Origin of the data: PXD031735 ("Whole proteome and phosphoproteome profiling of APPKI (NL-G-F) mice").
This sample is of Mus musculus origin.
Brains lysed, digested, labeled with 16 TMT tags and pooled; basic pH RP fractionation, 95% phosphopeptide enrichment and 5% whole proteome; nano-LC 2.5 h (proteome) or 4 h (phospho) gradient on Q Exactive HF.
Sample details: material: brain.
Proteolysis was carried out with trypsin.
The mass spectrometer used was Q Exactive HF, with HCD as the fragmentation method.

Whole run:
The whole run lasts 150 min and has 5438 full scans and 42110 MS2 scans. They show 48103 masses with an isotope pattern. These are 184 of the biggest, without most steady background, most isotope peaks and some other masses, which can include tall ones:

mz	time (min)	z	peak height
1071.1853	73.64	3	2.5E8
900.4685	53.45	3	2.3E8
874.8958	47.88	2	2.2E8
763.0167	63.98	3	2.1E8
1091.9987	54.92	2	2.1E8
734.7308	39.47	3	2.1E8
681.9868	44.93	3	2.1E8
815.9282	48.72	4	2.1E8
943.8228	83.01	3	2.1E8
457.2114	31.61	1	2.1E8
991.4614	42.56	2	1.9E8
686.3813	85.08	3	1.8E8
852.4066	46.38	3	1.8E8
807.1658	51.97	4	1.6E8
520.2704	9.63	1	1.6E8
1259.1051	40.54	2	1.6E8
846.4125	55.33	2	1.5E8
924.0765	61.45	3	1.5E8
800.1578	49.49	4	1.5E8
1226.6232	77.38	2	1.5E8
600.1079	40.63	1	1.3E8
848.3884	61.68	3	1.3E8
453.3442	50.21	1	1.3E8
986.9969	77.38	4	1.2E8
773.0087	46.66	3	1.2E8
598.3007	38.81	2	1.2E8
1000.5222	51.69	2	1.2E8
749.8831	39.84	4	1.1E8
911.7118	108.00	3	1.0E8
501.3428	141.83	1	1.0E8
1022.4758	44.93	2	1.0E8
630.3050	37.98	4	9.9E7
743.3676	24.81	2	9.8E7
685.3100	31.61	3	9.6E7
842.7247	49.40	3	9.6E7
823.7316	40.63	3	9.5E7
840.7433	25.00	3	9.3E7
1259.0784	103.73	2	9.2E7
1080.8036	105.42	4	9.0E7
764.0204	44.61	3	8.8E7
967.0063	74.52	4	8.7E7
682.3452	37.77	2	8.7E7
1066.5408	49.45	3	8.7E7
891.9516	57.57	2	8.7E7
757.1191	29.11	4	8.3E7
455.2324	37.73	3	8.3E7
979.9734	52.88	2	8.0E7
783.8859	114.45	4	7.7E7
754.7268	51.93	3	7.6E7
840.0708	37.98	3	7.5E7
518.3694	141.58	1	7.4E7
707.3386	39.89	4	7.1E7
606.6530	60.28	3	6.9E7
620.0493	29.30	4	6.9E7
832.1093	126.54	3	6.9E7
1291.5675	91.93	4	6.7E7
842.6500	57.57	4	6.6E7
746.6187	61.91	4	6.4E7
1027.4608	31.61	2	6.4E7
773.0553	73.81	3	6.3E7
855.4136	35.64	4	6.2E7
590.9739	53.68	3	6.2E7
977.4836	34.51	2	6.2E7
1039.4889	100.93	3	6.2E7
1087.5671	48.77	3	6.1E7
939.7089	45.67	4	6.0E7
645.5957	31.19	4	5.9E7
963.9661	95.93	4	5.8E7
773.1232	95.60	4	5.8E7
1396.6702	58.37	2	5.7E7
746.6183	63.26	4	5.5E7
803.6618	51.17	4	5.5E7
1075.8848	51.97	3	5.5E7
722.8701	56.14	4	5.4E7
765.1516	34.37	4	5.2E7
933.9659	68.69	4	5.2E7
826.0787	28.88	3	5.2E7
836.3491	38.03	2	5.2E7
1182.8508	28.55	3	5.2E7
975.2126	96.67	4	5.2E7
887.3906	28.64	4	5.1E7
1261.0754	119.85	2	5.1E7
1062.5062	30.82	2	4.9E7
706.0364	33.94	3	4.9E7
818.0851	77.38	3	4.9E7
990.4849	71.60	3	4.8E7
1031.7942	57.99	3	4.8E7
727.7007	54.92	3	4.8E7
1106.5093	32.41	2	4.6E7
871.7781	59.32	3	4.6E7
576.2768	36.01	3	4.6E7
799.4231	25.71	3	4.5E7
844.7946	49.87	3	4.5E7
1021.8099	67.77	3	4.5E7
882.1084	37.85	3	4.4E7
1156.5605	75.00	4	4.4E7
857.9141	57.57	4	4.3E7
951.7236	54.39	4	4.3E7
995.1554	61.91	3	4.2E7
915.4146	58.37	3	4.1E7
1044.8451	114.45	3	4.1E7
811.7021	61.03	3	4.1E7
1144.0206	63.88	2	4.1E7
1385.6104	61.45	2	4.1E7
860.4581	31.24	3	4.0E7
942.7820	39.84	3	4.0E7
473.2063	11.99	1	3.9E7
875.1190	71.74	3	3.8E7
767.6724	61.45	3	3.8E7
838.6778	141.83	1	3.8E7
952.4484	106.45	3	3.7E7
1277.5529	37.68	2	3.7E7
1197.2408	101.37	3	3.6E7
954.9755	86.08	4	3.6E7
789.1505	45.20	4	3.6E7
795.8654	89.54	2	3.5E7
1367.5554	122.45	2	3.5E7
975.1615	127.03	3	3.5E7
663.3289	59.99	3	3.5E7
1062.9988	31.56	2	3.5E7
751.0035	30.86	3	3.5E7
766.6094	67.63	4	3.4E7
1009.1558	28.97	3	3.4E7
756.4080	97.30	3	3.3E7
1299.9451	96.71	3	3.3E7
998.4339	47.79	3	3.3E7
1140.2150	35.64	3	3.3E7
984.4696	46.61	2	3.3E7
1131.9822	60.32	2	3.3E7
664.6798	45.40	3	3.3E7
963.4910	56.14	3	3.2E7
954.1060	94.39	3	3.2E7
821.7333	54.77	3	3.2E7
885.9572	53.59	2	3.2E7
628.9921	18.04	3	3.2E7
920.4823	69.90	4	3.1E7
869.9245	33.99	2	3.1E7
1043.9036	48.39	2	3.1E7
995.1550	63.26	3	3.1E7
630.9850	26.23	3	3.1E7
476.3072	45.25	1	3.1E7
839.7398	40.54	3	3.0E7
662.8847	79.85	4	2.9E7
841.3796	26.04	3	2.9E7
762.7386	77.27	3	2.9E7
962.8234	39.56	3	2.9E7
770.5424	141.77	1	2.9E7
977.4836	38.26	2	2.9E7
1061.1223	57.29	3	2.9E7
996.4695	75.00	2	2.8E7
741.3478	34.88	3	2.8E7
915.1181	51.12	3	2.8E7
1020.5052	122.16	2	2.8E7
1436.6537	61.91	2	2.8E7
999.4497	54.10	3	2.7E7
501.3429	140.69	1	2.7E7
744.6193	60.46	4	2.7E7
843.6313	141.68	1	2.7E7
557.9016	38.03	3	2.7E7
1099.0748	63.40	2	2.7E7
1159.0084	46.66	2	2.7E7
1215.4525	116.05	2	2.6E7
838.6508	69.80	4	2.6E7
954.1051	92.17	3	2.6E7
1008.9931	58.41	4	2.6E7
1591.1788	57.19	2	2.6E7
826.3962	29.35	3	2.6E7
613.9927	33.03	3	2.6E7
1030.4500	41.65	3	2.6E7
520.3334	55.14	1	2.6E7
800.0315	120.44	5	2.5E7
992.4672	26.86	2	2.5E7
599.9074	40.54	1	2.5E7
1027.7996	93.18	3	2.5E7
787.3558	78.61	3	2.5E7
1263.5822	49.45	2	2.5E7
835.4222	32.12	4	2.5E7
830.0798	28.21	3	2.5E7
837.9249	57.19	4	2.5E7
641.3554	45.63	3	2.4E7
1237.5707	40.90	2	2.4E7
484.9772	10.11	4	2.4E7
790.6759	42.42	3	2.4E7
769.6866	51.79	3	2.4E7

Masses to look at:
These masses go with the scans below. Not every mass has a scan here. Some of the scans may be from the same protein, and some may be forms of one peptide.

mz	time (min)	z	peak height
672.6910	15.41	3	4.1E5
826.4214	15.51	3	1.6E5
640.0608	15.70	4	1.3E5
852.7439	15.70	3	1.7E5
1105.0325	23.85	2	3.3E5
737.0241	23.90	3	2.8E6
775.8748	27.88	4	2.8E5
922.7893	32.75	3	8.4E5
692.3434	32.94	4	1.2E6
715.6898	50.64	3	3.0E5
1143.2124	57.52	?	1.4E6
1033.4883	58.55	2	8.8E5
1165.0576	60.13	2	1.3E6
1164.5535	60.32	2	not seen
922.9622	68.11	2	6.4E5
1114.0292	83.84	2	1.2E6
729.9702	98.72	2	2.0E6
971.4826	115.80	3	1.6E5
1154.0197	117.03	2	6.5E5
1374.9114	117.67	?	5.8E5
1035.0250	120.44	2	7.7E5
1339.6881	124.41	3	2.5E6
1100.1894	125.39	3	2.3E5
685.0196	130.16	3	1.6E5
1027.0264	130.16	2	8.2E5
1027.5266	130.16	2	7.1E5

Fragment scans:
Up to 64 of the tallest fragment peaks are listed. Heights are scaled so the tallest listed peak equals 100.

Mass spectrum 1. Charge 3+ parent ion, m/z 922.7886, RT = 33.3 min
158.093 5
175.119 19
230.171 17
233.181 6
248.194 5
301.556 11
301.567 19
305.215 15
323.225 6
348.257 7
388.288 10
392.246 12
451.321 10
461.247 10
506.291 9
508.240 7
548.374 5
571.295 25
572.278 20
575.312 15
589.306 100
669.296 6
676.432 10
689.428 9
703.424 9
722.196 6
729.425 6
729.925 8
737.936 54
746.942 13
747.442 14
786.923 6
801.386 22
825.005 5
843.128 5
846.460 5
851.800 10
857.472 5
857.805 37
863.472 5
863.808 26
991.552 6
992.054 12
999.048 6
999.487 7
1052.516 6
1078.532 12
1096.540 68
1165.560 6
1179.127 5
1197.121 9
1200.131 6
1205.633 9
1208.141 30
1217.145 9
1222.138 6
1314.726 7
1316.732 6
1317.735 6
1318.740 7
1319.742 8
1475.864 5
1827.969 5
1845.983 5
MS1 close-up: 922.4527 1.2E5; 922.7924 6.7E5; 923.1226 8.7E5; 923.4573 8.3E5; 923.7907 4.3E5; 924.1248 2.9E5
Peak identities:
| m/z | ion |
|---|---|
| 175.119 | y1 |
| 461.247 | y5 |
| 589.306 | y6 |
| 801.386 | y8 |
| 999.487 | y10 |
| 1096.540 | y11 |
| 392.246 | b1 |
| 506.291 | b2 |
| 158.093 | y1-NH3 |
| 571.295 | y6-H2O |
| 572.278 | y6-NH3 |
| 1078.532 | y11-H2O |
| 1165.560 | y12-H3PO4 |
| 575.312 | b3-H3PO4 |
| 703.424 | b7-H3PO4²⁺ |
| 786.923 | b8-H3PO4²⁺ |
| 508.240 | internal PPTPD |
| 305.215 | cleaved tag |
Assignment: (tmtpro)-SNS(ph)LRK(tmtpro)ES(ph)PPTPDQGAASR [98%]

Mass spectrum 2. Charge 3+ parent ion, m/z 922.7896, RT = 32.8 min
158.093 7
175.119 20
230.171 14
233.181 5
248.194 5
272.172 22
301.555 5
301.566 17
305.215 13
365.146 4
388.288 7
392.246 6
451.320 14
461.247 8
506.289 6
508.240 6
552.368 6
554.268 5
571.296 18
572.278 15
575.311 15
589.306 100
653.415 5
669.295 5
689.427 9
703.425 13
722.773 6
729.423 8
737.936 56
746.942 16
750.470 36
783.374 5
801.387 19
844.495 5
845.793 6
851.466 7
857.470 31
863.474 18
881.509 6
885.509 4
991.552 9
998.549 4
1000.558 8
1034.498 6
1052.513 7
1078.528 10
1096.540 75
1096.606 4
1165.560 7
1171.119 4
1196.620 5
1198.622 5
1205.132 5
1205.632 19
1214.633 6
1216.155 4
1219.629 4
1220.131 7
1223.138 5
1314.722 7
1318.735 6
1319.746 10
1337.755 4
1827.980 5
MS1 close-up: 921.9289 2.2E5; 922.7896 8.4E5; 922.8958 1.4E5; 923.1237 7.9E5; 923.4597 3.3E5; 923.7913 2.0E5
The same precursor as scan 1. A modification may sit on another residue here, which would move the fragments between the two sites. The peaks in common include scan 1's b1, b2, y1, y5, y6 and y8.
Peak identities:
| m/z | ion |
|---|---|
| 175.119 | y1 |
| 461.247 | y5 |
| 589.306 | y6 |
| 801.387 | y8 |
| 392.246 | b1 |
| 506.289 | b2 |
| 158.093 | y1-NH3 |
| 571.296 | y6-H2O |
| 572.278 | y6-NH3 |
| 783.374 | y8-H2O |
| 1078.528 | y11-H3PO4 |
| 1165.560 | y12-H3PO4 |
| 998.549 | y16-H3PO4²⁺ |
| 575.311 | b3-H3PO4 |
| 844.495 | b5-H3PO4 |
| 703.425 | b7-H3PO4²⁺ |
| 746.942 | b8-H3PO4²⁺ |
| 305.215 | cleaved tag |
Assignment: (tmtpro)-SNS(ph)LRK(tmtpro)ESPPT(ph)PDQGAASR [75%] or (tmtpro)-SNS(ph)LRK(tmtpro)ES(ph)PPTPDQGAASR [20%]
The site of the modification is ambiguous.

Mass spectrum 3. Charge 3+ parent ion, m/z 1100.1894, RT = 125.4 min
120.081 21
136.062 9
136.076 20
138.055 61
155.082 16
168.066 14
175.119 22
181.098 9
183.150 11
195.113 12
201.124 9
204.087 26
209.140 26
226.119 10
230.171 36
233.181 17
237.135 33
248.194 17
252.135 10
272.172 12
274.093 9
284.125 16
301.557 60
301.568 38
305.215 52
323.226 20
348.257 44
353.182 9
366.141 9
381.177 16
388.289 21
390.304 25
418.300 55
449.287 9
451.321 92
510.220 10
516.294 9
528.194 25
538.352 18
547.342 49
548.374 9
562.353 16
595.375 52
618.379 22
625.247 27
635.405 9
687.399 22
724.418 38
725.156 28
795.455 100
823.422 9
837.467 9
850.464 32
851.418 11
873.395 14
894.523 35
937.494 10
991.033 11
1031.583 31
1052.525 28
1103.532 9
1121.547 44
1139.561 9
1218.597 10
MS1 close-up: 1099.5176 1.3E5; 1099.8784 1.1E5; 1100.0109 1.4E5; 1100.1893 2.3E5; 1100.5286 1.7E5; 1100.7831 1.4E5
Peak identities:
| m/z | ion |
|---|---|
| 451.321 | y1 |
| 538.352 | y2 |
| 595.375 | y3 |
| 724.418 | y4 |
| 795.455 | y5 |
| 894.523 | y6 |
| 1031.583 | y7 |
| 516.294 | y7²⁺ |
| 991.033 | y16²⁺ |
| 418.300 | b1 |
| 547.342 | b2 |
| 618.379 | b3 |
| 687.399 | b4-H3PO4 |
| 850.464 | b5-H3PO4 |
| 937.494 | b6-H3PO4 |
| 1052.525 | b7-H3PO4 |
| 390.304 | a1 |
| 155.082 | internal PG |
| 195.113 | internal PP |
| 209.140 | internal VH-CO |
| 237.135 | internal VH |
| 252.135 | internal PPG |
| 284.125 | internal PGE |
| 381.177 | internal PPGE |
| 449.287 | internal LVHV |
| 510.220 | internal PPGEE |
| 528.194 | internal PGEED |
| 625.247 | internal PPGEED |
| 136.076 | Y immonium |
| 305.215 | cleaved tag |
Assignment: (tmtpro)-LEAS(ph)YSDS(ph)PPGEEDLLVHVAEGSK(tmtpro) selected as M+1 [70%] or (tmtpro)-LEASYS(ph)DS(ph)PPGEEDLLVHVAEGSK(tmtpro) selected as M+1 [25%]
The site of the modification is ambiguous.

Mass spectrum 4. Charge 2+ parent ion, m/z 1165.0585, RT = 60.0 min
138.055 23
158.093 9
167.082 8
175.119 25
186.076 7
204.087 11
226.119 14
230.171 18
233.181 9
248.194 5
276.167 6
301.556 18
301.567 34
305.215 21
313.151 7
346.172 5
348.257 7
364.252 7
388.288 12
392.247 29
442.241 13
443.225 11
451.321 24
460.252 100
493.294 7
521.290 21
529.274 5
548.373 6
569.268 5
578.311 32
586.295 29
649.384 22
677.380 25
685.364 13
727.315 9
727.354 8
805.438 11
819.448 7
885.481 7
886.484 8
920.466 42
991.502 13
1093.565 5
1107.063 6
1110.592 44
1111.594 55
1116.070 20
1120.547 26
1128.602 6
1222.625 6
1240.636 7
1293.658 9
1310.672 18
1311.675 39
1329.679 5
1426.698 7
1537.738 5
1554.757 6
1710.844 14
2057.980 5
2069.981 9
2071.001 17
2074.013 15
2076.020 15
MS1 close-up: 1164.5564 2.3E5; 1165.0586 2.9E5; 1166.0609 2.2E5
Peak identities:
| m/z | ion |
|---|---|
| 175.119 | y1 |
| 276.167 | y2 |
| 460.252 | y4 |
| 392.247 | b1 |
| 521.290 | b2 |
| 578.311 | b3 |
| 677.380 | b4 |
| 805.438 | b5 |
| 920.466 | b6 |
| 991.502 | b7 |
| 1120.547 | b8 |
| 158.093 | y1-NH3 |
| 346.172 | y3-NH3 |
| 442.241 | y4-H2O |
| 443.225 | y4-NH3 |
| 529.274 | y5-H3PO4 |
| 586.295 | y6-H3PO4 |
| 685.364 | y7-H3PO4 |
| 885.481 | y9-H3PO4 |
| 1110.592 | y11-H3PO4 |
| 1310.672 | y13-H3PO4 |
| 364.252 | a1 |
| 493.294 | a2 |
| 649.384 | a4 |
| 226.119 | internal PQ |
| 313.151 | internal PQS |
| 305.215 | cleaved tag |
| 886.484 | y9-H3PO4 13C |
| 1111.594 | y11-H3PO4 13C |
| 1311.675 | y13-H3PO4 13C |
Assignment: (tmtpro)-SEGVQDAEPQSLVGS(ph)PSTR selected as M+1 [99%]

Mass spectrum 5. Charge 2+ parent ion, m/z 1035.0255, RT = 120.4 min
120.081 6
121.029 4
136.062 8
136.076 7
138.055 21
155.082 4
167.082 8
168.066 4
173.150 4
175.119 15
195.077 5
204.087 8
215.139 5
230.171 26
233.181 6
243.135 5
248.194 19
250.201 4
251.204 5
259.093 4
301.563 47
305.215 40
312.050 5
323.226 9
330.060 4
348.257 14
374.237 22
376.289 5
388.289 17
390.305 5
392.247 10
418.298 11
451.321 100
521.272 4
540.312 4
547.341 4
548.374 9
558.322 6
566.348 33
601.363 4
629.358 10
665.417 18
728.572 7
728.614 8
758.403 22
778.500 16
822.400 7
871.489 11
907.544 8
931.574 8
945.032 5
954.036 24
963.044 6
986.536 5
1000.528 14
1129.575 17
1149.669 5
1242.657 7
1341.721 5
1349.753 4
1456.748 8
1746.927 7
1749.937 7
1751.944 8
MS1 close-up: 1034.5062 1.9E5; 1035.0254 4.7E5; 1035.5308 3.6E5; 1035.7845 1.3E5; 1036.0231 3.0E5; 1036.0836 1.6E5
Peak identities:
| m/z | ion |
|---|---|
| 451.321 | y1 |
| 566.348 | y2 |
| 665.417 | y3 |
| 778.500 | y4 |
| 907.544 | y5 |
| 1149.669 | y7 |
| 1349.753 | y9 |
| 521.272 | b2-H3PO4 |
| 822.400 | b5-H3PO4 |
| 305.215 | cleaved tag |
Assignment: (tmtpro)-S(ph)M(ox)TAELEELVDK(tmtpro) [50%] or (tmtpro)-SM(ox)T(ph)AELEELVDK(tmtpro) [45%]
The site of the modification is ambiguous.

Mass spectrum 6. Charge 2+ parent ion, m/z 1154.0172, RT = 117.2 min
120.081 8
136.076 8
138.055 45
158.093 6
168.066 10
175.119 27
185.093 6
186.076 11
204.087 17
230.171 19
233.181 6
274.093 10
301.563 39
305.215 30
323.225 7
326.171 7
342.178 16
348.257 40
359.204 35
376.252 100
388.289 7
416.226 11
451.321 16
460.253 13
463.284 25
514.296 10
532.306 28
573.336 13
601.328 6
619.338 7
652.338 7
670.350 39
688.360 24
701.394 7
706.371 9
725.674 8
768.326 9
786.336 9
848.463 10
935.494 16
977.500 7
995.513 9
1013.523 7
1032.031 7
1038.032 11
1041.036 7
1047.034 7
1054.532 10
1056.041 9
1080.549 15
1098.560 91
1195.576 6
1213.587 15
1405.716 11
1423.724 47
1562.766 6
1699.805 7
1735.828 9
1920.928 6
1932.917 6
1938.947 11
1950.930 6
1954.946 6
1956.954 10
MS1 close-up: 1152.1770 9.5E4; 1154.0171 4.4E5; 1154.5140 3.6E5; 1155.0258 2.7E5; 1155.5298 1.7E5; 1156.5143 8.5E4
Peak identities:
| m/z | ion |
|---|---|
| 175.119 | y1 |
| 359.204 | y3 |
| 460.253 | y4 |
| 573.336 | y5 |
| 701.394 | y6 |
| 848.463 | y7 |
| 935.494 | y8 |
| 1098.560 | y9 |
| 1213.587 | y10 |
| 1423.724 | y12 |
| 376.252 | b1 |
| 463.284 | b2 |
| 158.093 | y1-NH3 |
| 342.178 | y3-NH3 |
| 1080.549 | y9-H2O |
| 1195.576 | y10-H2O |
| 1405.716 | y12-H2O |
| 532.306 | b3-H3PO4 |
| 619.338 | b4-H3PO4 |
| 786.336 | b5-H3PO4 |
| 348.257 | a1 |
| 185.093 | internal PS |
| 326.171 | internal PLD |
| 120.081 | F immonium |
| 136.076 | Y immonium |
| 305.215 | cleaved tag |
Assignment: (tmtpro)-ASS(ph)SS(ph)PLDYSFQLTPSR [60%] or (tmtpro)-ASSS(ph)S(ph)PLDYSFQLTPSR [40%]
The site of the modification is ambiguous.

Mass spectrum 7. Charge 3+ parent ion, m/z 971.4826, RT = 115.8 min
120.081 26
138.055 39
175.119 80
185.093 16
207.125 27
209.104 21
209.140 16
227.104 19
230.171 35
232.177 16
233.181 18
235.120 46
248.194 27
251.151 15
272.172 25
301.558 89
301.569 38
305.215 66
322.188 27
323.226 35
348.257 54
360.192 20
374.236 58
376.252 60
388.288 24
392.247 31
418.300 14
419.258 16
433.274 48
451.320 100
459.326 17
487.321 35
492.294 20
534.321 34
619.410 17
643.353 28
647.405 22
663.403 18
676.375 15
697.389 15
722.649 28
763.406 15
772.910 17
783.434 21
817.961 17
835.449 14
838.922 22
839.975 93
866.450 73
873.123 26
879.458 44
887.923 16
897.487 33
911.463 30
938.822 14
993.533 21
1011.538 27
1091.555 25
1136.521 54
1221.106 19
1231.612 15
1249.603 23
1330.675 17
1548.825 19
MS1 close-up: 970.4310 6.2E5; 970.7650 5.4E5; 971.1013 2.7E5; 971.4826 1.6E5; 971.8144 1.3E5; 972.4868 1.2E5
Peak identities:
| m/z | ion |
|---|---|
| 175.119 | y1 |
| 272.172 | y2 |
| 643.353 | y6 |
| 376.252 | b1 |
| 676.375 | b3 |
| 1136.521 | b7 |
| 1249.603 | b8 |
| 866.450 | y9-H3PO4 |
| 783.434 | y15-H3PO4²⁺ |
| 839.975 | y16-H3PO4²⁺ |
| 897.487 | y17-H3PO4²⁺ |
| 348.257 | a1 |
| 938.822 | precursor-H3PO4³⁺ |
| 360.192 | internal PVY |
| 305.215 | cleaved tag |
Assignment: (tmtpro)-AWNTEDDLPVYLARPGS(ph)AAQTPR [80%] or (tmtpro)-AWNTEDDLPVYLARPGSAAQT(ph)PR [10%]
The site of the modification is ambiguous.

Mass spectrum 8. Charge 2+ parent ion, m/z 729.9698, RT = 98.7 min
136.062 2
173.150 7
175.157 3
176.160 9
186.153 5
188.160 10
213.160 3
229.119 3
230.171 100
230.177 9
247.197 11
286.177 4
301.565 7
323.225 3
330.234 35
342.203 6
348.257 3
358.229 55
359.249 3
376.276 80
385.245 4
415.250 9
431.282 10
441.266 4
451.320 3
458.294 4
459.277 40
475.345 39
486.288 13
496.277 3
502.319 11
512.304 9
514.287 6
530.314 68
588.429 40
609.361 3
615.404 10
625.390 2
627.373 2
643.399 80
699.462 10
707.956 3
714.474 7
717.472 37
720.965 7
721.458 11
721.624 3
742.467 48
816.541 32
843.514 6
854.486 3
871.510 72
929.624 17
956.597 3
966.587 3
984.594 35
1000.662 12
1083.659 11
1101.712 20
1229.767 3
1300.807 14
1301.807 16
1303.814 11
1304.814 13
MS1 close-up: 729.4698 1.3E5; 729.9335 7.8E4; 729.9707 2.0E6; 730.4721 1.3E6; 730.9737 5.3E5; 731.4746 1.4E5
Peak identities: none made
Assignment: unassigned

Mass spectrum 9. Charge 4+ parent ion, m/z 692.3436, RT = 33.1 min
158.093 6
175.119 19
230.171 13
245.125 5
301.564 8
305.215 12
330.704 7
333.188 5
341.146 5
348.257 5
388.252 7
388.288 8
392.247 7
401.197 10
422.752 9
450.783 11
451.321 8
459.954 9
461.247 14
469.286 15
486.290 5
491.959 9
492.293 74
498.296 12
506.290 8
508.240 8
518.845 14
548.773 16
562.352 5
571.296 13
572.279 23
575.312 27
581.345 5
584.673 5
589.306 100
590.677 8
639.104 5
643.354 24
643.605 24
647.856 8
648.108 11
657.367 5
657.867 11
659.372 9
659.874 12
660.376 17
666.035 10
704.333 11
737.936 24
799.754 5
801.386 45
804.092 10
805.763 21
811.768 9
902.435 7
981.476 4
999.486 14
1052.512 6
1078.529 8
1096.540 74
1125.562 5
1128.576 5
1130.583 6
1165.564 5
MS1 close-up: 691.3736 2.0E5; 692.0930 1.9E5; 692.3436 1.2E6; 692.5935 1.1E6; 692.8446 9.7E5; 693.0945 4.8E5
The same neutral mass as scan 1, at another charge and at about the same time. The peaks in common include scan 1's b1, b2, y1, y5, y6, y8, y10 and y11.
Peak identities:
| m/z | ion |
|---|---|
| 175.119 | y1 |
| 333.188 | y3 |
| 461.247 | y5 |
| 589.306 | y6 |
| 704.333 | y7 |
| 801.386 | y8 |
| 401.197 | y8²⁺ |
| 902.435 | y9 |
| 999.486 | y10 |
| 1096.540 | y11 |
| 548.773 | y11²⁺ |
| 392.247 | b1 |
| 506.290 | b2 |
| 158.093 | y1-NH3 |
| 245.125 | y2-NH3 |
| 571.296 | y6-H2O |
| 572.279 | y6-NH3 |
| 981.476 | y10-H2O |
| 1078.529 | y11-H2O |
| 1165.564 | y12-H3PO4 |
| 575.312 | b3-H3PO4 |
| 422.752 | b5-H3PO4²⁺ |
| 341.146 | internal PDQ |
| 508.240 | internal PPTPD |
| 562.352 | internal K(tmtpro)E |
| 305.215 | cleaved tag |
Assignment: (tmtpro)-SNS(ph)LRK(tmtpro)ES(ph)PPTPDQGAASR [98%]

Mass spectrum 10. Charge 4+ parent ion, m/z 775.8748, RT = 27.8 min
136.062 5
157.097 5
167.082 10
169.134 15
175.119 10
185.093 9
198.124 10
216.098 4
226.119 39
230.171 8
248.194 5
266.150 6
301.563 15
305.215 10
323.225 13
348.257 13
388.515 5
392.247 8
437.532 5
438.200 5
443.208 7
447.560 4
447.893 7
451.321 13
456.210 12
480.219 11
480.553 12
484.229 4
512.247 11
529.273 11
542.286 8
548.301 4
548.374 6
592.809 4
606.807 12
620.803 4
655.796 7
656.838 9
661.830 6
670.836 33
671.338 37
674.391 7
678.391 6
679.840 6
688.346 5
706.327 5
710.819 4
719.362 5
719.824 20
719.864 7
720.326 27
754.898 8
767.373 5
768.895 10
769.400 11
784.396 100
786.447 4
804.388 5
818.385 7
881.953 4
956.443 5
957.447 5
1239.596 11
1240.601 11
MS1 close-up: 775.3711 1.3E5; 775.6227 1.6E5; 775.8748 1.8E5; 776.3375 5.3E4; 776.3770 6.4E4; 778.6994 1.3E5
Peak identities:
| m/z | ion |
|---|---|
| 175.119 | y1 |
| 529.273 | y4 |
| 784.396 | y7 |
| 956.443 | y9 |
| 1239.596 | y12 |
| 392.247 | b1 |
| 655.796 | b9²⁺ |
| 437.532 | b9³⁺ |
| 719.824 | b10²⁺ |
| 480.219 | b10³⁺ |
| 512.247 | y4-NH3 |
| 767.373 | y7-NH3 |
| 674.391 | b4-H2O |
| 542.286 | b8-H3PO4²⁺ |
| 606.807 | b9-H3PO4²⁺ |
| 670.836 | b10-H3PO4²⁺ |
| 710.819 | b10-H2O²⁺ |
| 719.362 | b11-H3PO4²⁺ |
| 768.895 | b12-H3PO4²⁺ |
| 157.097 | internal VG |
| 167.082 | internal PS-H2O |
| 185.093 | internal PS |
| 198.124 | internal QP-CO |
| 226.119 | internal QP |
| 456.210 | internal PSVGD |
| 305.215 | cleaved tag |
| 480.553 | b10³⁺ 13C |
| 671.338 | b10-H3PO4²⁺ 13C |
| 719.864 | b11-H3PO4²⁺ 13C |
| 720.326 | b10²⁺ 13C |
| 769.400 | b12-H3PO4²⁺ 13C |
| 957.447 | y9 13C |
| 1240.601 | y12 13C |
Assignment: (tmtpro)-SRGSGHS(ph)QEQPVPQPSVGDPSAPQER selected as M+2 [50%] or (tmtpro)-SRGS(ph)GHSQEQPVPQPSVGDPSAPQER selected as M+2 [35%]
The site of the modification is ambiguous.

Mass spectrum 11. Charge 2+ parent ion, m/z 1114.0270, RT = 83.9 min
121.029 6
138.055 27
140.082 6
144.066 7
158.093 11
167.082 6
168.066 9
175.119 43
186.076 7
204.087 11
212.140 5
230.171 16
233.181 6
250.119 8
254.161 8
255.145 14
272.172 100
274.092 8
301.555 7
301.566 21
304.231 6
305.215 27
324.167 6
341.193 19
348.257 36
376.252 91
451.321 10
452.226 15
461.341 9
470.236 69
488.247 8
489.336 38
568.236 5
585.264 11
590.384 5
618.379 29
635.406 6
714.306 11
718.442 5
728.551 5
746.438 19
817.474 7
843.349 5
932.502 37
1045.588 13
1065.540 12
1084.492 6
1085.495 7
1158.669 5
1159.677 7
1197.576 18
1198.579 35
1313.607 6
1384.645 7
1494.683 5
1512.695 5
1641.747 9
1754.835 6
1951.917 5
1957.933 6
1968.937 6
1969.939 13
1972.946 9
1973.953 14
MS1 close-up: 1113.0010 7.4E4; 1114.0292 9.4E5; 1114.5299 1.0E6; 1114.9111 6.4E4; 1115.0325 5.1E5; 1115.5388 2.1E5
Peak identities:
| m/z | ion |
|---|---|
| 175.119 | y1 |
| 272.172 | y2 |
| 376.252 | b1 |
| 489.336 | b2 |
| 618.379 | b3 |
| 746.438 | b4 |
| 817.474 | b5 |
| 932.502 | b6 |
| 1045.588 | b7 |
| 1158.669 | b8 |
| 158.093 | y1-NH3 |
| 254.161 | y2-H2O |
| 255.145 | y2-NH3 |
| 341.193 | y3-H3PO4 |
| 470.236 | y4-H3PO4 |
| 585.264 | y5-H3PO4 |
| 714.306 | y6-H3PO4 |
| 843.349 | y7-H3PO4 |
| 1084.492 | y9-H3PO4 |
| 1197.576 | y10-H3PO4 |
| 348.257 | a1 |
| 461.341 | a2 |
| 590.384 | a3 |
| 718.442 | a4 |
| 305.215 | cleaved tag |
| 1085.495 | y9-H3PO4 13C |
| 1159.677 | b8 13C |
Assignment: (tmtpro)-AIEQADLLQEEDES(ph)PR [99%]

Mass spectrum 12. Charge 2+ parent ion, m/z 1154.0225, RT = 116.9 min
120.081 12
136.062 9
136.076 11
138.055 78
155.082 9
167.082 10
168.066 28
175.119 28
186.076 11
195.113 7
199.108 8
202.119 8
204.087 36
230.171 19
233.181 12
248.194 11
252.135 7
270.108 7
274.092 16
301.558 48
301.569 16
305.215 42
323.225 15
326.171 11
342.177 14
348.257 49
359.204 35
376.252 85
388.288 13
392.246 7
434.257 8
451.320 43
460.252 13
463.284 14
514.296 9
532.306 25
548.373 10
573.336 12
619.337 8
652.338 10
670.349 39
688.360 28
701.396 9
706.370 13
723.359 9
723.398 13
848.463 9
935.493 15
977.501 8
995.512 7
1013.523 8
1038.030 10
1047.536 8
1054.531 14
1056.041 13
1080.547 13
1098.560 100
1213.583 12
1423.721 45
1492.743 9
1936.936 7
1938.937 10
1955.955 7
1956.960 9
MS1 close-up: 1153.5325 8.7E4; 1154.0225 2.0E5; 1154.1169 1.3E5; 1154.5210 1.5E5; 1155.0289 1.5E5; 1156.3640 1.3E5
Peak identities:
| m/z | ion |
|---|---|
| 175.119 | y1 |
| 359.204 | y3 |
| 460.252 | y4 |
| 573.336 | y5 |
| 701.396 | y6 |
| 848.463 | y7 |
| 935.493 | y8 |
| 1098.560 | y9 |
| 1213.583 | y10 |
| 1423.721 | y12 |
| 376.252 | b1 |
| 463.284 | b2 |
| 342.177 | y3-NH3 |
| 1080.547 | y9-H2O |
| 1492.743 | y13-H3PO4 |
| 532.306 | b3-H3PO4 |
| 619.337 | b4-H3PO4 |
| 348.257 | a1 |
| 199.108 | internal TP |
| 326.171 | internal PLD |
| 120.081 | F immonium |
| 136.076 | Y immonium |
| 305.215 | cleaved tag |
Assignment: (tmtpro)-ASS(ph)SS(ph)PLDYSFQLTPSR [50%] or (tmtpro)-ASSS(ph)S(ph)PLDYSFQLTPSR [45%]
The site of the modification is ambiguous.

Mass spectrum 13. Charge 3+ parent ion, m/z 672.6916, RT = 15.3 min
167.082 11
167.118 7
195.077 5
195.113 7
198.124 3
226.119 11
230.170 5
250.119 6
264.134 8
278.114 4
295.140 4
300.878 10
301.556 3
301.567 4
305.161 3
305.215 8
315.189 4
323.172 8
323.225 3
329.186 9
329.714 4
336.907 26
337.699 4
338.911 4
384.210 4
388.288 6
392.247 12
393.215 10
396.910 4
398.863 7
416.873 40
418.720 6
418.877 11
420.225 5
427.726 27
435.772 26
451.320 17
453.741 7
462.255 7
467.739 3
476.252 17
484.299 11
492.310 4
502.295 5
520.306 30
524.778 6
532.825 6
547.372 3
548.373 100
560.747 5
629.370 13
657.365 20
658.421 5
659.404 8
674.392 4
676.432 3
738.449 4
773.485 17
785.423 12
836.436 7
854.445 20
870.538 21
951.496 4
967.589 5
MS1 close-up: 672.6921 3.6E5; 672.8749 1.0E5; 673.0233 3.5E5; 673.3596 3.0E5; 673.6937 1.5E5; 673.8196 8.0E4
Peak identities:
| m/z | ion |
|---|---|
| 451.320 | y1 |
| 548.373 | y2 |
| 676.432 | y3 |
| 773.485 | y4 |
| 870.538 | y5 |
| 435.772 | y5²⁺ |
| 967.589 | y6 |
| 484.299 | y6²⁺ |
| 532.825 | y7²⁺ |
| 392.247 | b1 |
| 520.306 | b2 |
| 657.365 | b3 |
| 329.186 | b3²⁺ |
| 785.423 | b4 |
| 393.215 | b4²⁺ |
| 658.421 | y3-H2O |
| 659.404 | y3-NH3 |
| 502.295 | b2-H2O |
| 384.210 | b4-H2O²⁺ |
| 854.445 | b5-H3PO4 |
| 427.726 | b5-H3PO4²⁺ |
| 951.496 | b6-H3PO4 |
| 476.252 | b6-H3PO4²⁺ |
| 524.778 | b7-H3PO4²⁺ |
| 492.310 | a2 |
| 629.370 | a3 |
| 167.118 | internal PP-CO |
| 195.113 | internal PP |
| 198.124 | internal PQ-CO |
| 226.119 | internal PQ |
| 323.172 | internal PPQ |
| 420.225 | internal PPPQ |
| 305.215 | cleaved tag |
Assignment: (tmtpro)-SQHQS(ph)PPPPQPK(tmtpro) [99%]

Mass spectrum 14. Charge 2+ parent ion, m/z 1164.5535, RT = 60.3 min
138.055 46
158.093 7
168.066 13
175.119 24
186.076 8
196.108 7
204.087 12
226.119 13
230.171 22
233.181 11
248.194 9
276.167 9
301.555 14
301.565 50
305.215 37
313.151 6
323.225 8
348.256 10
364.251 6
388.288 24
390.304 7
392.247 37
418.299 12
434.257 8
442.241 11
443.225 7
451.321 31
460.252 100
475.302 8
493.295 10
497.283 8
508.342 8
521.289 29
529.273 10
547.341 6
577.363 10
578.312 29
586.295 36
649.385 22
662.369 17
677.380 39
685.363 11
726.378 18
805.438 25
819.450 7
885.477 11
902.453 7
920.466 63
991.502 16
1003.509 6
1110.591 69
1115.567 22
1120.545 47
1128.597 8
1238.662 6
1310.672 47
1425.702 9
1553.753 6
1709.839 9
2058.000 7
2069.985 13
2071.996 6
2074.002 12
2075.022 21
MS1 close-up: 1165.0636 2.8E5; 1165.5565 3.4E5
Peak identities:
| m/z | ion |
|---|---|
| 175.119 | y1 |
| 276.167 | y2 |
| 460.252 | y4 |
| 392.247 | b1 |
| 521.289 | b2 |
| 578.312 | b3 |
| 677.380 | b4 |
| 805.438 | b5 |
| 920.466 | b6 |
| 991.502 | b7 |
| 1120.545 | b8 |
| 158.093 | y1-NH3 |
| 442.241 | y4-H2O |
| 443.225 | y4-NH3 |
| 529.273 | y5-H3PO4 |
| 586.295 | y6-H3PO4 |
| 685.363 | y7-H3PO4 |
| 885.477 | y9-H3PO4 |
| 1110.591 | y11-H3PO4 |
| 1310.672 | y13-H3PO4 |
| 1425.702 | y14-H3PO4 |
| 1553.753 | y15-H3PO4 |
| 1709.839 | y17-H3PO4 |
| 902.453 | b6-H2O |
| 364.251 | a1 |
| 493.295 | a2 |
| 649.385 | a4 |
| 1115.567 | precursor-H3PO4²⁺ |
| 226.119 | internal PQ |
| 313.151 | internal PQS |
| 305.215 | cleaved tag |
Assignment: (tmtpro)-SEGVQDAEPQSLVGS(ph)PSTR [99%]

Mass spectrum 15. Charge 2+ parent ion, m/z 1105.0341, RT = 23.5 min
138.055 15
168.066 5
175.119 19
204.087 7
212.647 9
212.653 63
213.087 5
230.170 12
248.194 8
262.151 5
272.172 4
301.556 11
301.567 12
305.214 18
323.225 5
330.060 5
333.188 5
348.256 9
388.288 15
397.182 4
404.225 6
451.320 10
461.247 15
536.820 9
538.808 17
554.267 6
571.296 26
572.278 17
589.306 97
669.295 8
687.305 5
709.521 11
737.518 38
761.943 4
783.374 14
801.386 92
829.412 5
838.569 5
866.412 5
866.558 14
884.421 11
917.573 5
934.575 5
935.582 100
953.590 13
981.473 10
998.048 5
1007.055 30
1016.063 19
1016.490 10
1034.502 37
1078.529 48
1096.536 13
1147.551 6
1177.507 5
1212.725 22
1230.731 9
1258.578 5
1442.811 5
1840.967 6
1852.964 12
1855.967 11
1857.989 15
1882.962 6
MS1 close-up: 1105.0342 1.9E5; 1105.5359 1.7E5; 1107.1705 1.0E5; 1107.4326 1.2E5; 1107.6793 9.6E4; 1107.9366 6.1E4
Relative to scan 1, this peptide measures about 557.29 Da lighter. Shared peaks include scan 1's y1, y5, y6 and y8.
Peak identities:
| m/z | ion |
|---|---|
| 175.119 | y1 |
| 262.151 | y2 |
| 333.188 | y3 |
| 404.225 | y4 |
| 461.247 | y5 |
| 589.306 | y6 |
| 801.386 | y8 |
| 737.518 | b1 |
| 866.558 | b2 |
| 571.296 | y6-H2O |
| 572.278 | y6-NH3 |
| 687.305 | y7-NH3 |
| 783.374 | y8-H2O |
| 884.421 | y9-H3PO4 |
| 981.473 | y10-H3PO4 |
| 1078.529 | y11-H3PO4 |
| 935.582 | b3-H3PO4 |
| 709.521 | a1 |
| 838.569 | a2 |
| 213.087 | internal PD |
| 305.214 | cleaved tag |
Assignment: (tmtpro)-K(tmtpro)ES(ph)PPT(ph)PDQGAASR [99%]

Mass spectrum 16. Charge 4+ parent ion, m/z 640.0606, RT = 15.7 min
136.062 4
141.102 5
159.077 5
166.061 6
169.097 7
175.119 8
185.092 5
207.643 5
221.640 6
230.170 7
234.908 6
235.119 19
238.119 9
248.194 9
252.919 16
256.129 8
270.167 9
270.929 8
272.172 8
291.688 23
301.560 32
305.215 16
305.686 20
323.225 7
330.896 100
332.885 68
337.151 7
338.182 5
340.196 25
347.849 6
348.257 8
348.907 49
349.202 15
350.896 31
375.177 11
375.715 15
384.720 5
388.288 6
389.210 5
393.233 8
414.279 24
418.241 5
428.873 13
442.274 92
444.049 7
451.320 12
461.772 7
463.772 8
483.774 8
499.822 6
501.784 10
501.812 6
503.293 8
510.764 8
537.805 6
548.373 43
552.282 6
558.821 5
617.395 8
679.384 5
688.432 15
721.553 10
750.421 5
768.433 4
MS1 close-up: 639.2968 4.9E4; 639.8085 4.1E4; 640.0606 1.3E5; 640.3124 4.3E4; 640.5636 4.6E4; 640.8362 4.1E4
Peak identities:
| m/z | ion |
|---|---|
| 451.320 | y1 |
| 548.373 | y2 |
| 510.764 | y6²⁺ |
| 442.274 | b1 |
| 221.640 | b1²⁺ |
| 270.167 | b2²⁺ |
| 305.686 | b3²⁺ |
| 349.202 | b4²⁺ |
| 768.433 | b5 |
| 384.720 | b5²⁺ |
| 617.395 | y3-H3PO4 |
| 688.432 | y4-H3PO4 |
| 461.772 | y6-H3PO4²⁺ |
| 552.282 | y7-H3PO4²⁺ |
| 679.384 | b4-H2O |
| 340.196 | b4-H2O²⁺ |
| 750.421 | b5-H2O |
| 375.715 | b5-H2O²⁺ |
| 414.279 | a1 |
| 238.119 | internal PAS-H2O |
| 256.129 | internal PAS |
| 305.215 | cleaved tag |
Assignment: (tmtpro)-HPASAQSTPSST(ph)PHAS(ph)PK(tmtpro) selected as M+1 [80%] or (tmtpro)-HPASAQST(ph)PSSTPHAS(ph)PK(tmtpro) selected as M+1 [5%]
The site of the modification is ambiguous.

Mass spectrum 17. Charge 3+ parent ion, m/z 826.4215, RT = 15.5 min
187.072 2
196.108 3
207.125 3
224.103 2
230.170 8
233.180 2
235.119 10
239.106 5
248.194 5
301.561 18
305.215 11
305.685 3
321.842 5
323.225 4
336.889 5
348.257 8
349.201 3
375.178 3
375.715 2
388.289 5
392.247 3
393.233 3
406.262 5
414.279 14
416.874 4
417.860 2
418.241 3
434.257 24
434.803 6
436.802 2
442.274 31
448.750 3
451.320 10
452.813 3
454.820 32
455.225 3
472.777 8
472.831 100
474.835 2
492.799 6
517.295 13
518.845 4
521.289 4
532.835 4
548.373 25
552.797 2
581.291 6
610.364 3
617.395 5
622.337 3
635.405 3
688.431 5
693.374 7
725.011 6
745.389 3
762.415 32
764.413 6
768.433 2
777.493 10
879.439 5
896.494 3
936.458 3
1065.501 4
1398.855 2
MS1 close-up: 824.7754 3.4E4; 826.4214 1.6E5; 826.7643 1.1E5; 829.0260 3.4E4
Peak identities:
| m/z | ion |
|---|---|
| 451.320 | y1 |
| 548.373 | y2 |
| 442.274 | b1 |
| 610.364 | b3 |
| 305.685 | b3²⁺ |
| 349.201 | b4²⁺ |
| 768.433 | b5 |
| 896.494 | b6 |
| 448.750 | b6²⁺ |
| 617.395 | y3-H3PO4 |
| 688.431 | y4-H3PO4 |
| 375.715 | b5-H2O²⁺ |
| 414.279 | a1 |
| 455.225 | internal PASAQ |
| 305.215 | cleaved tag |
Assignment: (tmtpro)-HPASAQSTPSSTPHAS(ph)PK(tmtpro) selected as M+1 [55%] or (tmtpro)-HPASAQSTPSST(ph)PHASPK(tmtpro) selected as M+1 [15%] or (tmtpro)-HPASAQST(ph)PSSTPHASPK(tmtpro) selected as M+1 [10%] or (tmtpro)-HPASAQS(ph)TPSSTPHASPK(tmtpro) selected as M+1 [5%]
The site of the modification is ambiguous.

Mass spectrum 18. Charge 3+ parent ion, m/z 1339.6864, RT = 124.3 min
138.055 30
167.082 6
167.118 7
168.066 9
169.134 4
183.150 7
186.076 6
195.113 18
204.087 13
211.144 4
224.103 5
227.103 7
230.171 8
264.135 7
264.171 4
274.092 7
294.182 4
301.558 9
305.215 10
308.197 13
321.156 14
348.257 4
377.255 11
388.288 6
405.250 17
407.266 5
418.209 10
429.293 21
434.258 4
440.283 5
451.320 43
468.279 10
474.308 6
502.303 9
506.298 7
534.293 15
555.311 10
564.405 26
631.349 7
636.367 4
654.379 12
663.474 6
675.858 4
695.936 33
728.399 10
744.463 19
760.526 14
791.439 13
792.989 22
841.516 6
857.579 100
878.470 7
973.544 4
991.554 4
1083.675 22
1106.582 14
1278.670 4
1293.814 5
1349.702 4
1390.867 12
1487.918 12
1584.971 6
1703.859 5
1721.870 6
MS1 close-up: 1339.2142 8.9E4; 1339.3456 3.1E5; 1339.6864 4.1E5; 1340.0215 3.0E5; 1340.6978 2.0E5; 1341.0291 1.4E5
Peak identities:
| m/z | ion |
|---|---|
| 451.320 | y1 |
| 564.405 | y2 |
| 663.474 | y3 |
| 760.526 | y4 |
| 857.579 | y5 |
| 429.293 | y5²⁺ |
| 1083.675 | y7 |
| 1293.814 | y9 |
| 1390.867 | y10 |
| 695.936 | y10²⁺ |
| 1487.918 | y11 |
| 744.463 | y11²⁺ |
| 1584.971 | y12 |
| 792.989 | y12²⁺ |
| 841.516 | y13²⁺ |
| 973.544 | y15²⁺ |
| 468.279 | b1 |
| 555.311 | b2 |
| 654.379 | b3 |
| 791.439 | b4 |
| 878.470 | b5 |
| 991.554 | b6 |
| 1106.582 | b7 |
| 1278.670 | b9 |
| 1349.702 | b10 |
| 636.367 | b3-H2O |
| 1721.870 | b14-H3PO4 |
| 440.283 | a1 |
| 167.118 | internal PP-CO |
| 183.150 | internal PL-CO |
| 195.113 | internal PP |
| 211.144 | internal PL |
| 227.103 | internal PE |
| 294.182 | internal PPV |
| 308.197 | internal PPL |
| 405.250 | internal PPPL |
| 407.266 | internal PPVL |
| 502.303 | internal PPPPL |
| 534.293 | internal PPLPE |
| 631.349 | internal PPPLPE |
| 305.215 | cleaved tag |
Assignment: (tmtpro)-YSVHSIDTAATSTT(ph)PPGS(ph)PPPPPPLPEPPVLK(tmtpro) selected as M+1 [40%] or (tmtpro)-YSVHSIDTAATS(ph)TTPPGS(ph)PPPPPPLPEPPVLK(tmtpro) selected as M+1 [15%] or (tmtpro)-YSVHSIDTAAT(ph)STTPPGS(ph)PPPPPPLPEPPVLK(tmtpro) selected as M+1 [10%] or (tmtpro)-YSVHSIDTAATST(ph)TPPGS(ph)PPPPPPLPEPPVLK(tmtpro) selected as M+1 [10%]
The site of the modification is ambiguous.

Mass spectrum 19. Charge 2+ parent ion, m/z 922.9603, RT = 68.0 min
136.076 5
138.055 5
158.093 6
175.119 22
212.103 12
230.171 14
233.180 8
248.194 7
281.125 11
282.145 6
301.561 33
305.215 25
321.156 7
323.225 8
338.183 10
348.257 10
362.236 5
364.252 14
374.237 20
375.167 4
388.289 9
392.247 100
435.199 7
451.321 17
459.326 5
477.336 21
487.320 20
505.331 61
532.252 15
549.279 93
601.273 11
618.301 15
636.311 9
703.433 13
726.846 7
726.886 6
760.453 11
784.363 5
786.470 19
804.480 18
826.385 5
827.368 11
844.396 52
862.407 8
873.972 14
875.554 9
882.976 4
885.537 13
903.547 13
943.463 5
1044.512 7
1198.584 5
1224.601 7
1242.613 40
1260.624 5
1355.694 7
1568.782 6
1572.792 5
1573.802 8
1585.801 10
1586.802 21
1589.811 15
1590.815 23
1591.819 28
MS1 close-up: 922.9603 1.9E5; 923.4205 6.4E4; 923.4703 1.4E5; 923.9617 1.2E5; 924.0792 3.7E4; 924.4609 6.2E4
Peak identities:
| m/z | ion |
|---|---|
| 175.119 | y1 |
| 338.183 | y2 |
| 549.279 | y4 |
| 392.247 | b1 |
| 505.331 | b2 |
| 703.433 | b4 |
| 804.480 | b5 |
| 903.547 | b6 |
| 158.093 | y1-NH3 |
| 321.156 | y2-NH3 |
| 435.199 | y3-NH3 |
| 532.252 | y4-NH3 |
| 618.301 | y5-H3PO4 |
| 844.396 | y7-H3PO4 |
| 943.463 | y8-H3PO4 |
| 1044.512 | y9-H3PO4 |
| 1242.613 | y11-H3PO4 |
| 1355.694 | y12-H3PO4 |
| 487.320 | b2-H2O |
| 786.470 | b5-H2O |
| 885.537 | b6-H2O |
| 364.252 | a1 |
| 477.336 | a2 |
| 875.554 | a6 |
| 873.972 | precursor-H3PO4²⁺ |
| 212.103 | internal PN |
| 375.167 | internal PNY |
| 136.076 | Y immonium |
| 305.215 | cleaved tag |
Assignment: (tmtpro)-SLPTTVPES(ph)PNYR [99%]

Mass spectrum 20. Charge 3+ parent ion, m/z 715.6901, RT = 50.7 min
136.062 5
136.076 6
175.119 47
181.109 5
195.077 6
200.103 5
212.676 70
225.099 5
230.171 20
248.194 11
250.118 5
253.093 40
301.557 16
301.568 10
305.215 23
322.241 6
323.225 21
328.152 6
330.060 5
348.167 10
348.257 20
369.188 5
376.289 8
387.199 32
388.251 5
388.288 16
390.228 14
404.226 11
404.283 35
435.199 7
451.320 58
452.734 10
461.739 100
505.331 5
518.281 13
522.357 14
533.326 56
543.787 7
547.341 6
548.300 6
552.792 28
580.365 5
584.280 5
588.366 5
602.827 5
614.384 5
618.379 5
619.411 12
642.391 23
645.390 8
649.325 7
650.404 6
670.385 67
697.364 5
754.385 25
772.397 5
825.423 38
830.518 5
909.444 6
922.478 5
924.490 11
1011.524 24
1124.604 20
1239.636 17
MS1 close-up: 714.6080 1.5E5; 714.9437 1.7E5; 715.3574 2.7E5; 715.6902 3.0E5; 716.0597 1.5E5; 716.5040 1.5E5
Peak identities:
| m/z | ion |
|---|---|
| 175.119 | y1 |
| 387.199 | y3 |
| 404.283 | b1 |
| 533.326 | b2 |
| 670.385 | b3 |
| 404.226 | b4²⁺ |
| 922.478 | b5 |
| 461.739 | b5²⁺ |
| 518.281 | b6²⁺ |
| 369.188 | y3-H2O |
| 584.280 | y5-H3PO4 |
| 697.364 | y6-H3PO4 |
| 754.385 | y7-H3PO4 |
| 825.423 | y8-H3PO4 |
| 924.490 | y9-H3PO4 |
| 1011.524 | y10-H3PO4 |
| 1124.604 | y11-H3PO4 |
| 1239.636 | y12-H3PO4 |
| 452.734 | b5-H2O²⁺ |
| 552.792 | b7-H2O²⁺ |
| 376.289 | a1 |
| 505.331 | a2 |
| 642.391 | a3 |
| 225.099 | internal HD-CO |
| 253.093 | internal HD |
| 305.215 | cleaved tag |
Assignment: (tmtpro)-VEHHDLSVAGLQS(ph)PDR selected as M+1 [98%]

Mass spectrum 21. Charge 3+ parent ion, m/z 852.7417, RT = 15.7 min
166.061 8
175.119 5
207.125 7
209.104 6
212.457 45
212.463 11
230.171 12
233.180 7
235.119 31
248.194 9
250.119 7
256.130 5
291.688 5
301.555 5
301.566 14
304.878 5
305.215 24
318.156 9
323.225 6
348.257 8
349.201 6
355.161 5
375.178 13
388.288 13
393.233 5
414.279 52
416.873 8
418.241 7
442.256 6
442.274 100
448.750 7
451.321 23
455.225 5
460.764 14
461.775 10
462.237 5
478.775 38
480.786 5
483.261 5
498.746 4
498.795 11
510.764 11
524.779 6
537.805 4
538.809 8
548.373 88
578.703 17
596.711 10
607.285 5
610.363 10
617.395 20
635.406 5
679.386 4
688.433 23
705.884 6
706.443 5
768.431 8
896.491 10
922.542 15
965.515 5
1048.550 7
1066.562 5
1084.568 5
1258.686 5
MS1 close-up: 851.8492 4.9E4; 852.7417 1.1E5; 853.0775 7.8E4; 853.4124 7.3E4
Peak identities:
| m/z | ion |
|---|---|
| 451.321 | y1 |
| 548.373 | y2 |
| 462.237 | y5²⁺ |
| 510.764 | y6²⁺ |
| 442.274 | b1 |
| 610.363 | b3 |
| 349.201 | b4²⁺ |
| 768.431 | b5 |
| 896.491 | b6 |
| 448.750 | b6²⁺ |
| 1084.568 | b8 |
| 617.395 | y3-H3PO4 |
| 688.433 | y4-H3PO4 |
| 922.542 | y6-H3PO4 |
| 461.775 | y6-H3PO4²⁺ |
| 679.386 | b4-H2O |
| 965.515 | b7-H2O |
| 483.261 | b7-H2O²⁺ |
| 1066.562 | b8-H2O |
| 414.279 | a1 |
| 207.125 | internal PH-CO |
| 209.104 | internal HA |
| 235.119 | internal PH |
| 256.130 | internal PAS |
| 455.225 | internal PASAQ |
| 305.215 | cleaved tag |
Assignment: (tmtpro)-HPASAQSTPSST(ph)PHAS(ph)PK(tmtpro) [50%] or (tmtpro)-HPASAQS(ph)TPSSTPHAS(ph)PK(tmtpro) [20%] or (tmtpro)-HPASAQSTPS(ph)STPHAS(ph)PK(tmtpro) [15%] or (tmtpro)-HPASAQSTPSS(ph)TPHAS(ph)PK(tmtpro) [10%]
The site of the modification is ambiguous.

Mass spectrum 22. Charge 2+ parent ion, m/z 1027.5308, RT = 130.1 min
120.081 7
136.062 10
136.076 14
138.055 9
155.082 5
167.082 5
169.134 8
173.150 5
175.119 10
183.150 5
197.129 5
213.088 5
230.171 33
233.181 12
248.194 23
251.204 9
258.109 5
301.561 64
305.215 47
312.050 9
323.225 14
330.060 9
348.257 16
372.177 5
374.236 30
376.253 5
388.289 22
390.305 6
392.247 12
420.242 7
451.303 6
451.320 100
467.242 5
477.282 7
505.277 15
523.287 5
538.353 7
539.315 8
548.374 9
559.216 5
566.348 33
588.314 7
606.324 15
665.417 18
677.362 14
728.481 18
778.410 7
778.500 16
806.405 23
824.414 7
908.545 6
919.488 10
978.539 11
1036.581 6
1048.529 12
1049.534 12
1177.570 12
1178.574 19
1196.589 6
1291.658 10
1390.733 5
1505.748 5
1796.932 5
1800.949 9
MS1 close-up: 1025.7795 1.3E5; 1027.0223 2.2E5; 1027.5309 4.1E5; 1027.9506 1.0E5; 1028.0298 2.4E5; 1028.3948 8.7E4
Peak identities:
| m/z | ion |
|---|---|
| 451.320 | y1 |
| 566.348 | y2 |
| 665.417 | y3 |
| 778.500 | y4 |
| 1036.581 | y6 |
| 392.247 | b1 |
| 523.287 | b2 |
| 505.277 | b2-H2O |
| 606.324 | b3-H3PO4 |
| 677.362 | b4-H3PO4 |
| 806.405 | b5-H3PO4 |
| 919.488 | b6-H3PO4 |
| 1048.529 | b7-H3PO4 |
| 1177.570 | b8-H3PO4 |
| 372.177 | internal ELE |
| 305.215 | cleaved tag |
| 1049.534 | b7-H3PO4 13C |
| 1178.574 | b8-H3PO4 13C |
Assignment: (tmtpro)-SMT(ph)AELEELVDK(tmtpro) selected as M+1 [98%]

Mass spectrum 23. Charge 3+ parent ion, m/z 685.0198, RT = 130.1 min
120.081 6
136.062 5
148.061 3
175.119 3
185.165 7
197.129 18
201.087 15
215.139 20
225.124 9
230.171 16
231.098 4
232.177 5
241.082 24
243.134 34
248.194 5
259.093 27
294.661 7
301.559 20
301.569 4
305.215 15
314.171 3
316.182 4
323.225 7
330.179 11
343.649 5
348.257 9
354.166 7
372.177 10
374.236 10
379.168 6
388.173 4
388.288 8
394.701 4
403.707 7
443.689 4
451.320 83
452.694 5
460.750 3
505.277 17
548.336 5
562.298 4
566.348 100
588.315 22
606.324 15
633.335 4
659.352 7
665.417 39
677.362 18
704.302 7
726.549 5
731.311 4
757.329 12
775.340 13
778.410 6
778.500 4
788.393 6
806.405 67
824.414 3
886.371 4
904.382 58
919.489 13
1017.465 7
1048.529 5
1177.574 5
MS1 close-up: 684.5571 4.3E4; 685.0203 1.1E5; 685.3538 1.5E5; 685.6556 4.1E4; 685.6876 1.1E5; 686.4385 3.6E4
Peak identities:
| m/z | ion |
|---|---|
| 451.320 | y1 |
| 566.348 | y2 |
| 665.417 | y3 |
| 778.500 | y4 |
| 704.302 | b3 |
| 775.340 | b4 |
| 904.382 | b5 |
| 1017.465 | b6 |
| 548.336 | y2-H2O |
| 505.277 | b2-H3PO4 |
| 606.324 | b3-H3PO4 |
| 677.362 | b4-H3PO4 |
| 757.329 | b4-H2O |
| 806.405 | b5-H3PO4 |
| 886.371 | b5-H2O |
| 919.489 | b6-H3PO4 |
| 1048.529 | b7-H3PO4 |
| 1177.574 | b8-H3PO4 |
| 201.087 | internal AE |
| 215.139 | internal EL-CO |
| 225.124 | internal EL-H2O |
| 231.098 | internal EE-CO |
| 241.082 | internal EE-H2O |
| 243.134 | internal EL |
| 259.093 | internal EE |
| 314.171 | internal AEL |
| 354.166 | internal ELE-H2O |
| 372.177 | internal ELE |
| 305.215 | cleaved tag |
Assignment: (tmtpro)-S(ph)MTAELEELVDK(tmtpro) [95%]

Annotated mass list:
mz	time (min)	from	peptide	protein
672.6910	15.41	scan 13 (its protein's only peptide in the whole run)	(tmtpro)-SQHQS(ph)PPPPQPK(tmtpro)	Paip1 (rests on one peptide)
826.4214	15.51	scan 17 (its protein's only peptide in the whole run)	(tmtpro)-HPASAQSTPSSTPHAS(ph)PK(tmtpro) selected as M+1 (uncertain)	P33monox, if the peptide is right (rests on one peptide)
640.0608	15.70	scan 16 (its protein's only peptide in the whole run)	(tmtpro)-HPASAQSTPSST(ph)PHAS(ph)PK(tmtpro) selected as M+1 (site uncertain)	P33monox (rests on one peptide)
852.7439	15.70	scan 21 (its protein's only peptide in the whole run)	(tmtpro)-HPASAQSTPSST(ph)PHAS(ph)PK(tmtpro) (site uncertain)	P33monox (rests on one peptide)
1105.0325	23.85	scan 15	(tmtpro)-K(tmtpro)ES(ph)PPT(ph)PDQGAASR	Pak5
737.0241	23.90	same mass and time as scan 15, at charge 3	(tmtpro)-K(tmtpro)ES(ph)PPT(ph)PDQGAASR	Pak5
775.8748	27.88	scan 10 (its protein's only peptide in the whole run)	(tmtpro)-SRGSGHS(ph)QEQPVPQPSVGDPSAPQER selected as M+2 (site uncertain)	Caskin2 (rests on one peptide)
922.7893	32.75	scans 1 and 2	(tmtpro)-SNS(ph)LRK(tmtpro)ES(ph)PPTPDQGAASR	Pak5
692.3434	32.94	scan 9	(tmtpro)-SNS(ph)LRK(tmtpro)ES(ph)PPTPDQGAASR	Pak5
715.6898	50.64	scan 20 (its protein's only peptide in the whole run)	(tmtpro)-VEHHDLSVAGLQS(ph)PDR selected as M+1	Arhgef12 (rests on one peptide)
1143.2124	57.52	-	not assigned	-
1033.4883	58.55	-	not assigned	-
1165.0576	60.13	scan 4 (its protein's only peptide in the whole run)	(tmtpro)-SEGVQDAEPQSLVGS(ph)PSTR selected as M+1	Arhgef12 (rests on one peptide)
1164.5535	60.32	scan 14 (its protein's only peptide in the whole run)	(tmtpro)-SEGVQDAEPQSLVGS(ph)PSTR	Arhgef12 (rests on one peptide)
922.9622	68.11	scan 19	(tmtpro)-SLPTTVPES(ph)PNYR	Larp1
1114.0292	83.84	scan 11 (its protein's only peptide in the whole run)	(tmtpro)-AIEQADLLQEEDES(ph)PR	Ap1s1 (rests on one peptide)
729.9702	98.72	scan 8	not assigned	-
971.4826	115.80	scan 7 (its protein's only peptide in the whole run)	(tmtpro)-AWNTEDDLPVYLARPGS(ph)AAQTPR (site uncertain)	Crmp1 (rests on one peptide)
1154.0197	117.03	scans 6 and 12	(tmtpro)-ASS(ph)SS(ph)PLDYSFQLTPSR (site uncertain)	Pak5
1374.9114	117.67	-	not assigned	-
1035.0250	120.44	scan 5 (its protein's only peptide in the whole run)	(tmtpro)-S(ph)M(ox)TAELEELVDK(tmtpro) (site uncertain)	a variant or close relative of Shank2 (rests on one peptide)
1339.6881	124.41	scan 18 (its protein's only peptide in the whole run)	(tmtpro)-YSVHSIDTAATSTT(ph)PPGS(ph)PPPPPPLPEPPVLK(tmtpro) selected as M+1 (only a guess)	Dido1, if the peptide is right (rests on one peptide)
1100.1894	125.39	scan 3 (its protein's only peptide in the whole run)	(tmtpro)-LEAS(ph)YSDS(ph)PPGEEDLLVHVAEGSK(tmtpro) selected as M+1 (site uncertain)	Atg9a (rests on one peptide)
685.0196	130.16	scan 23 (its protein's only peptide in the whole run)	(tmtpro)-S(ph)MTAELEELVDK(tmtpro)	a variant or close relative of Shank2 (rests on one peptide)
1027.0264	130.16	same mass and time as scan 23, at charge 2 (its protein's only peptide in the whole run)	(tmtpro)-S(ph)MTAELEELVDK(tmtpro)	a variant or close relative of Shank2 (rests on one peptide)
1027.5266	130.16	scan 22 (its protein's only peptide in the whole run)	(tmtpro)-SMT(ph)AELEELVDK(tmtpro) selected as M+1	a variant or close relative of Shank2 (rests on one peptide)

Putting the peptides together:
- Scans 1, 2, 6, 9, 12 and 15: 3 peptides of Serine/threonine-protein kinase PAK 5 (Pak5, Q8C015). These scans cover residues 97-115 and 222-238 of its 719 residues.
- Scans 4, 14 and 20: 2 peptides of Rho guanine nucleotide exchange factor 12 (Arhgef12, Q8R4H2). These scans cover residues 327-345 and 1164-1179 of its 1543 residues.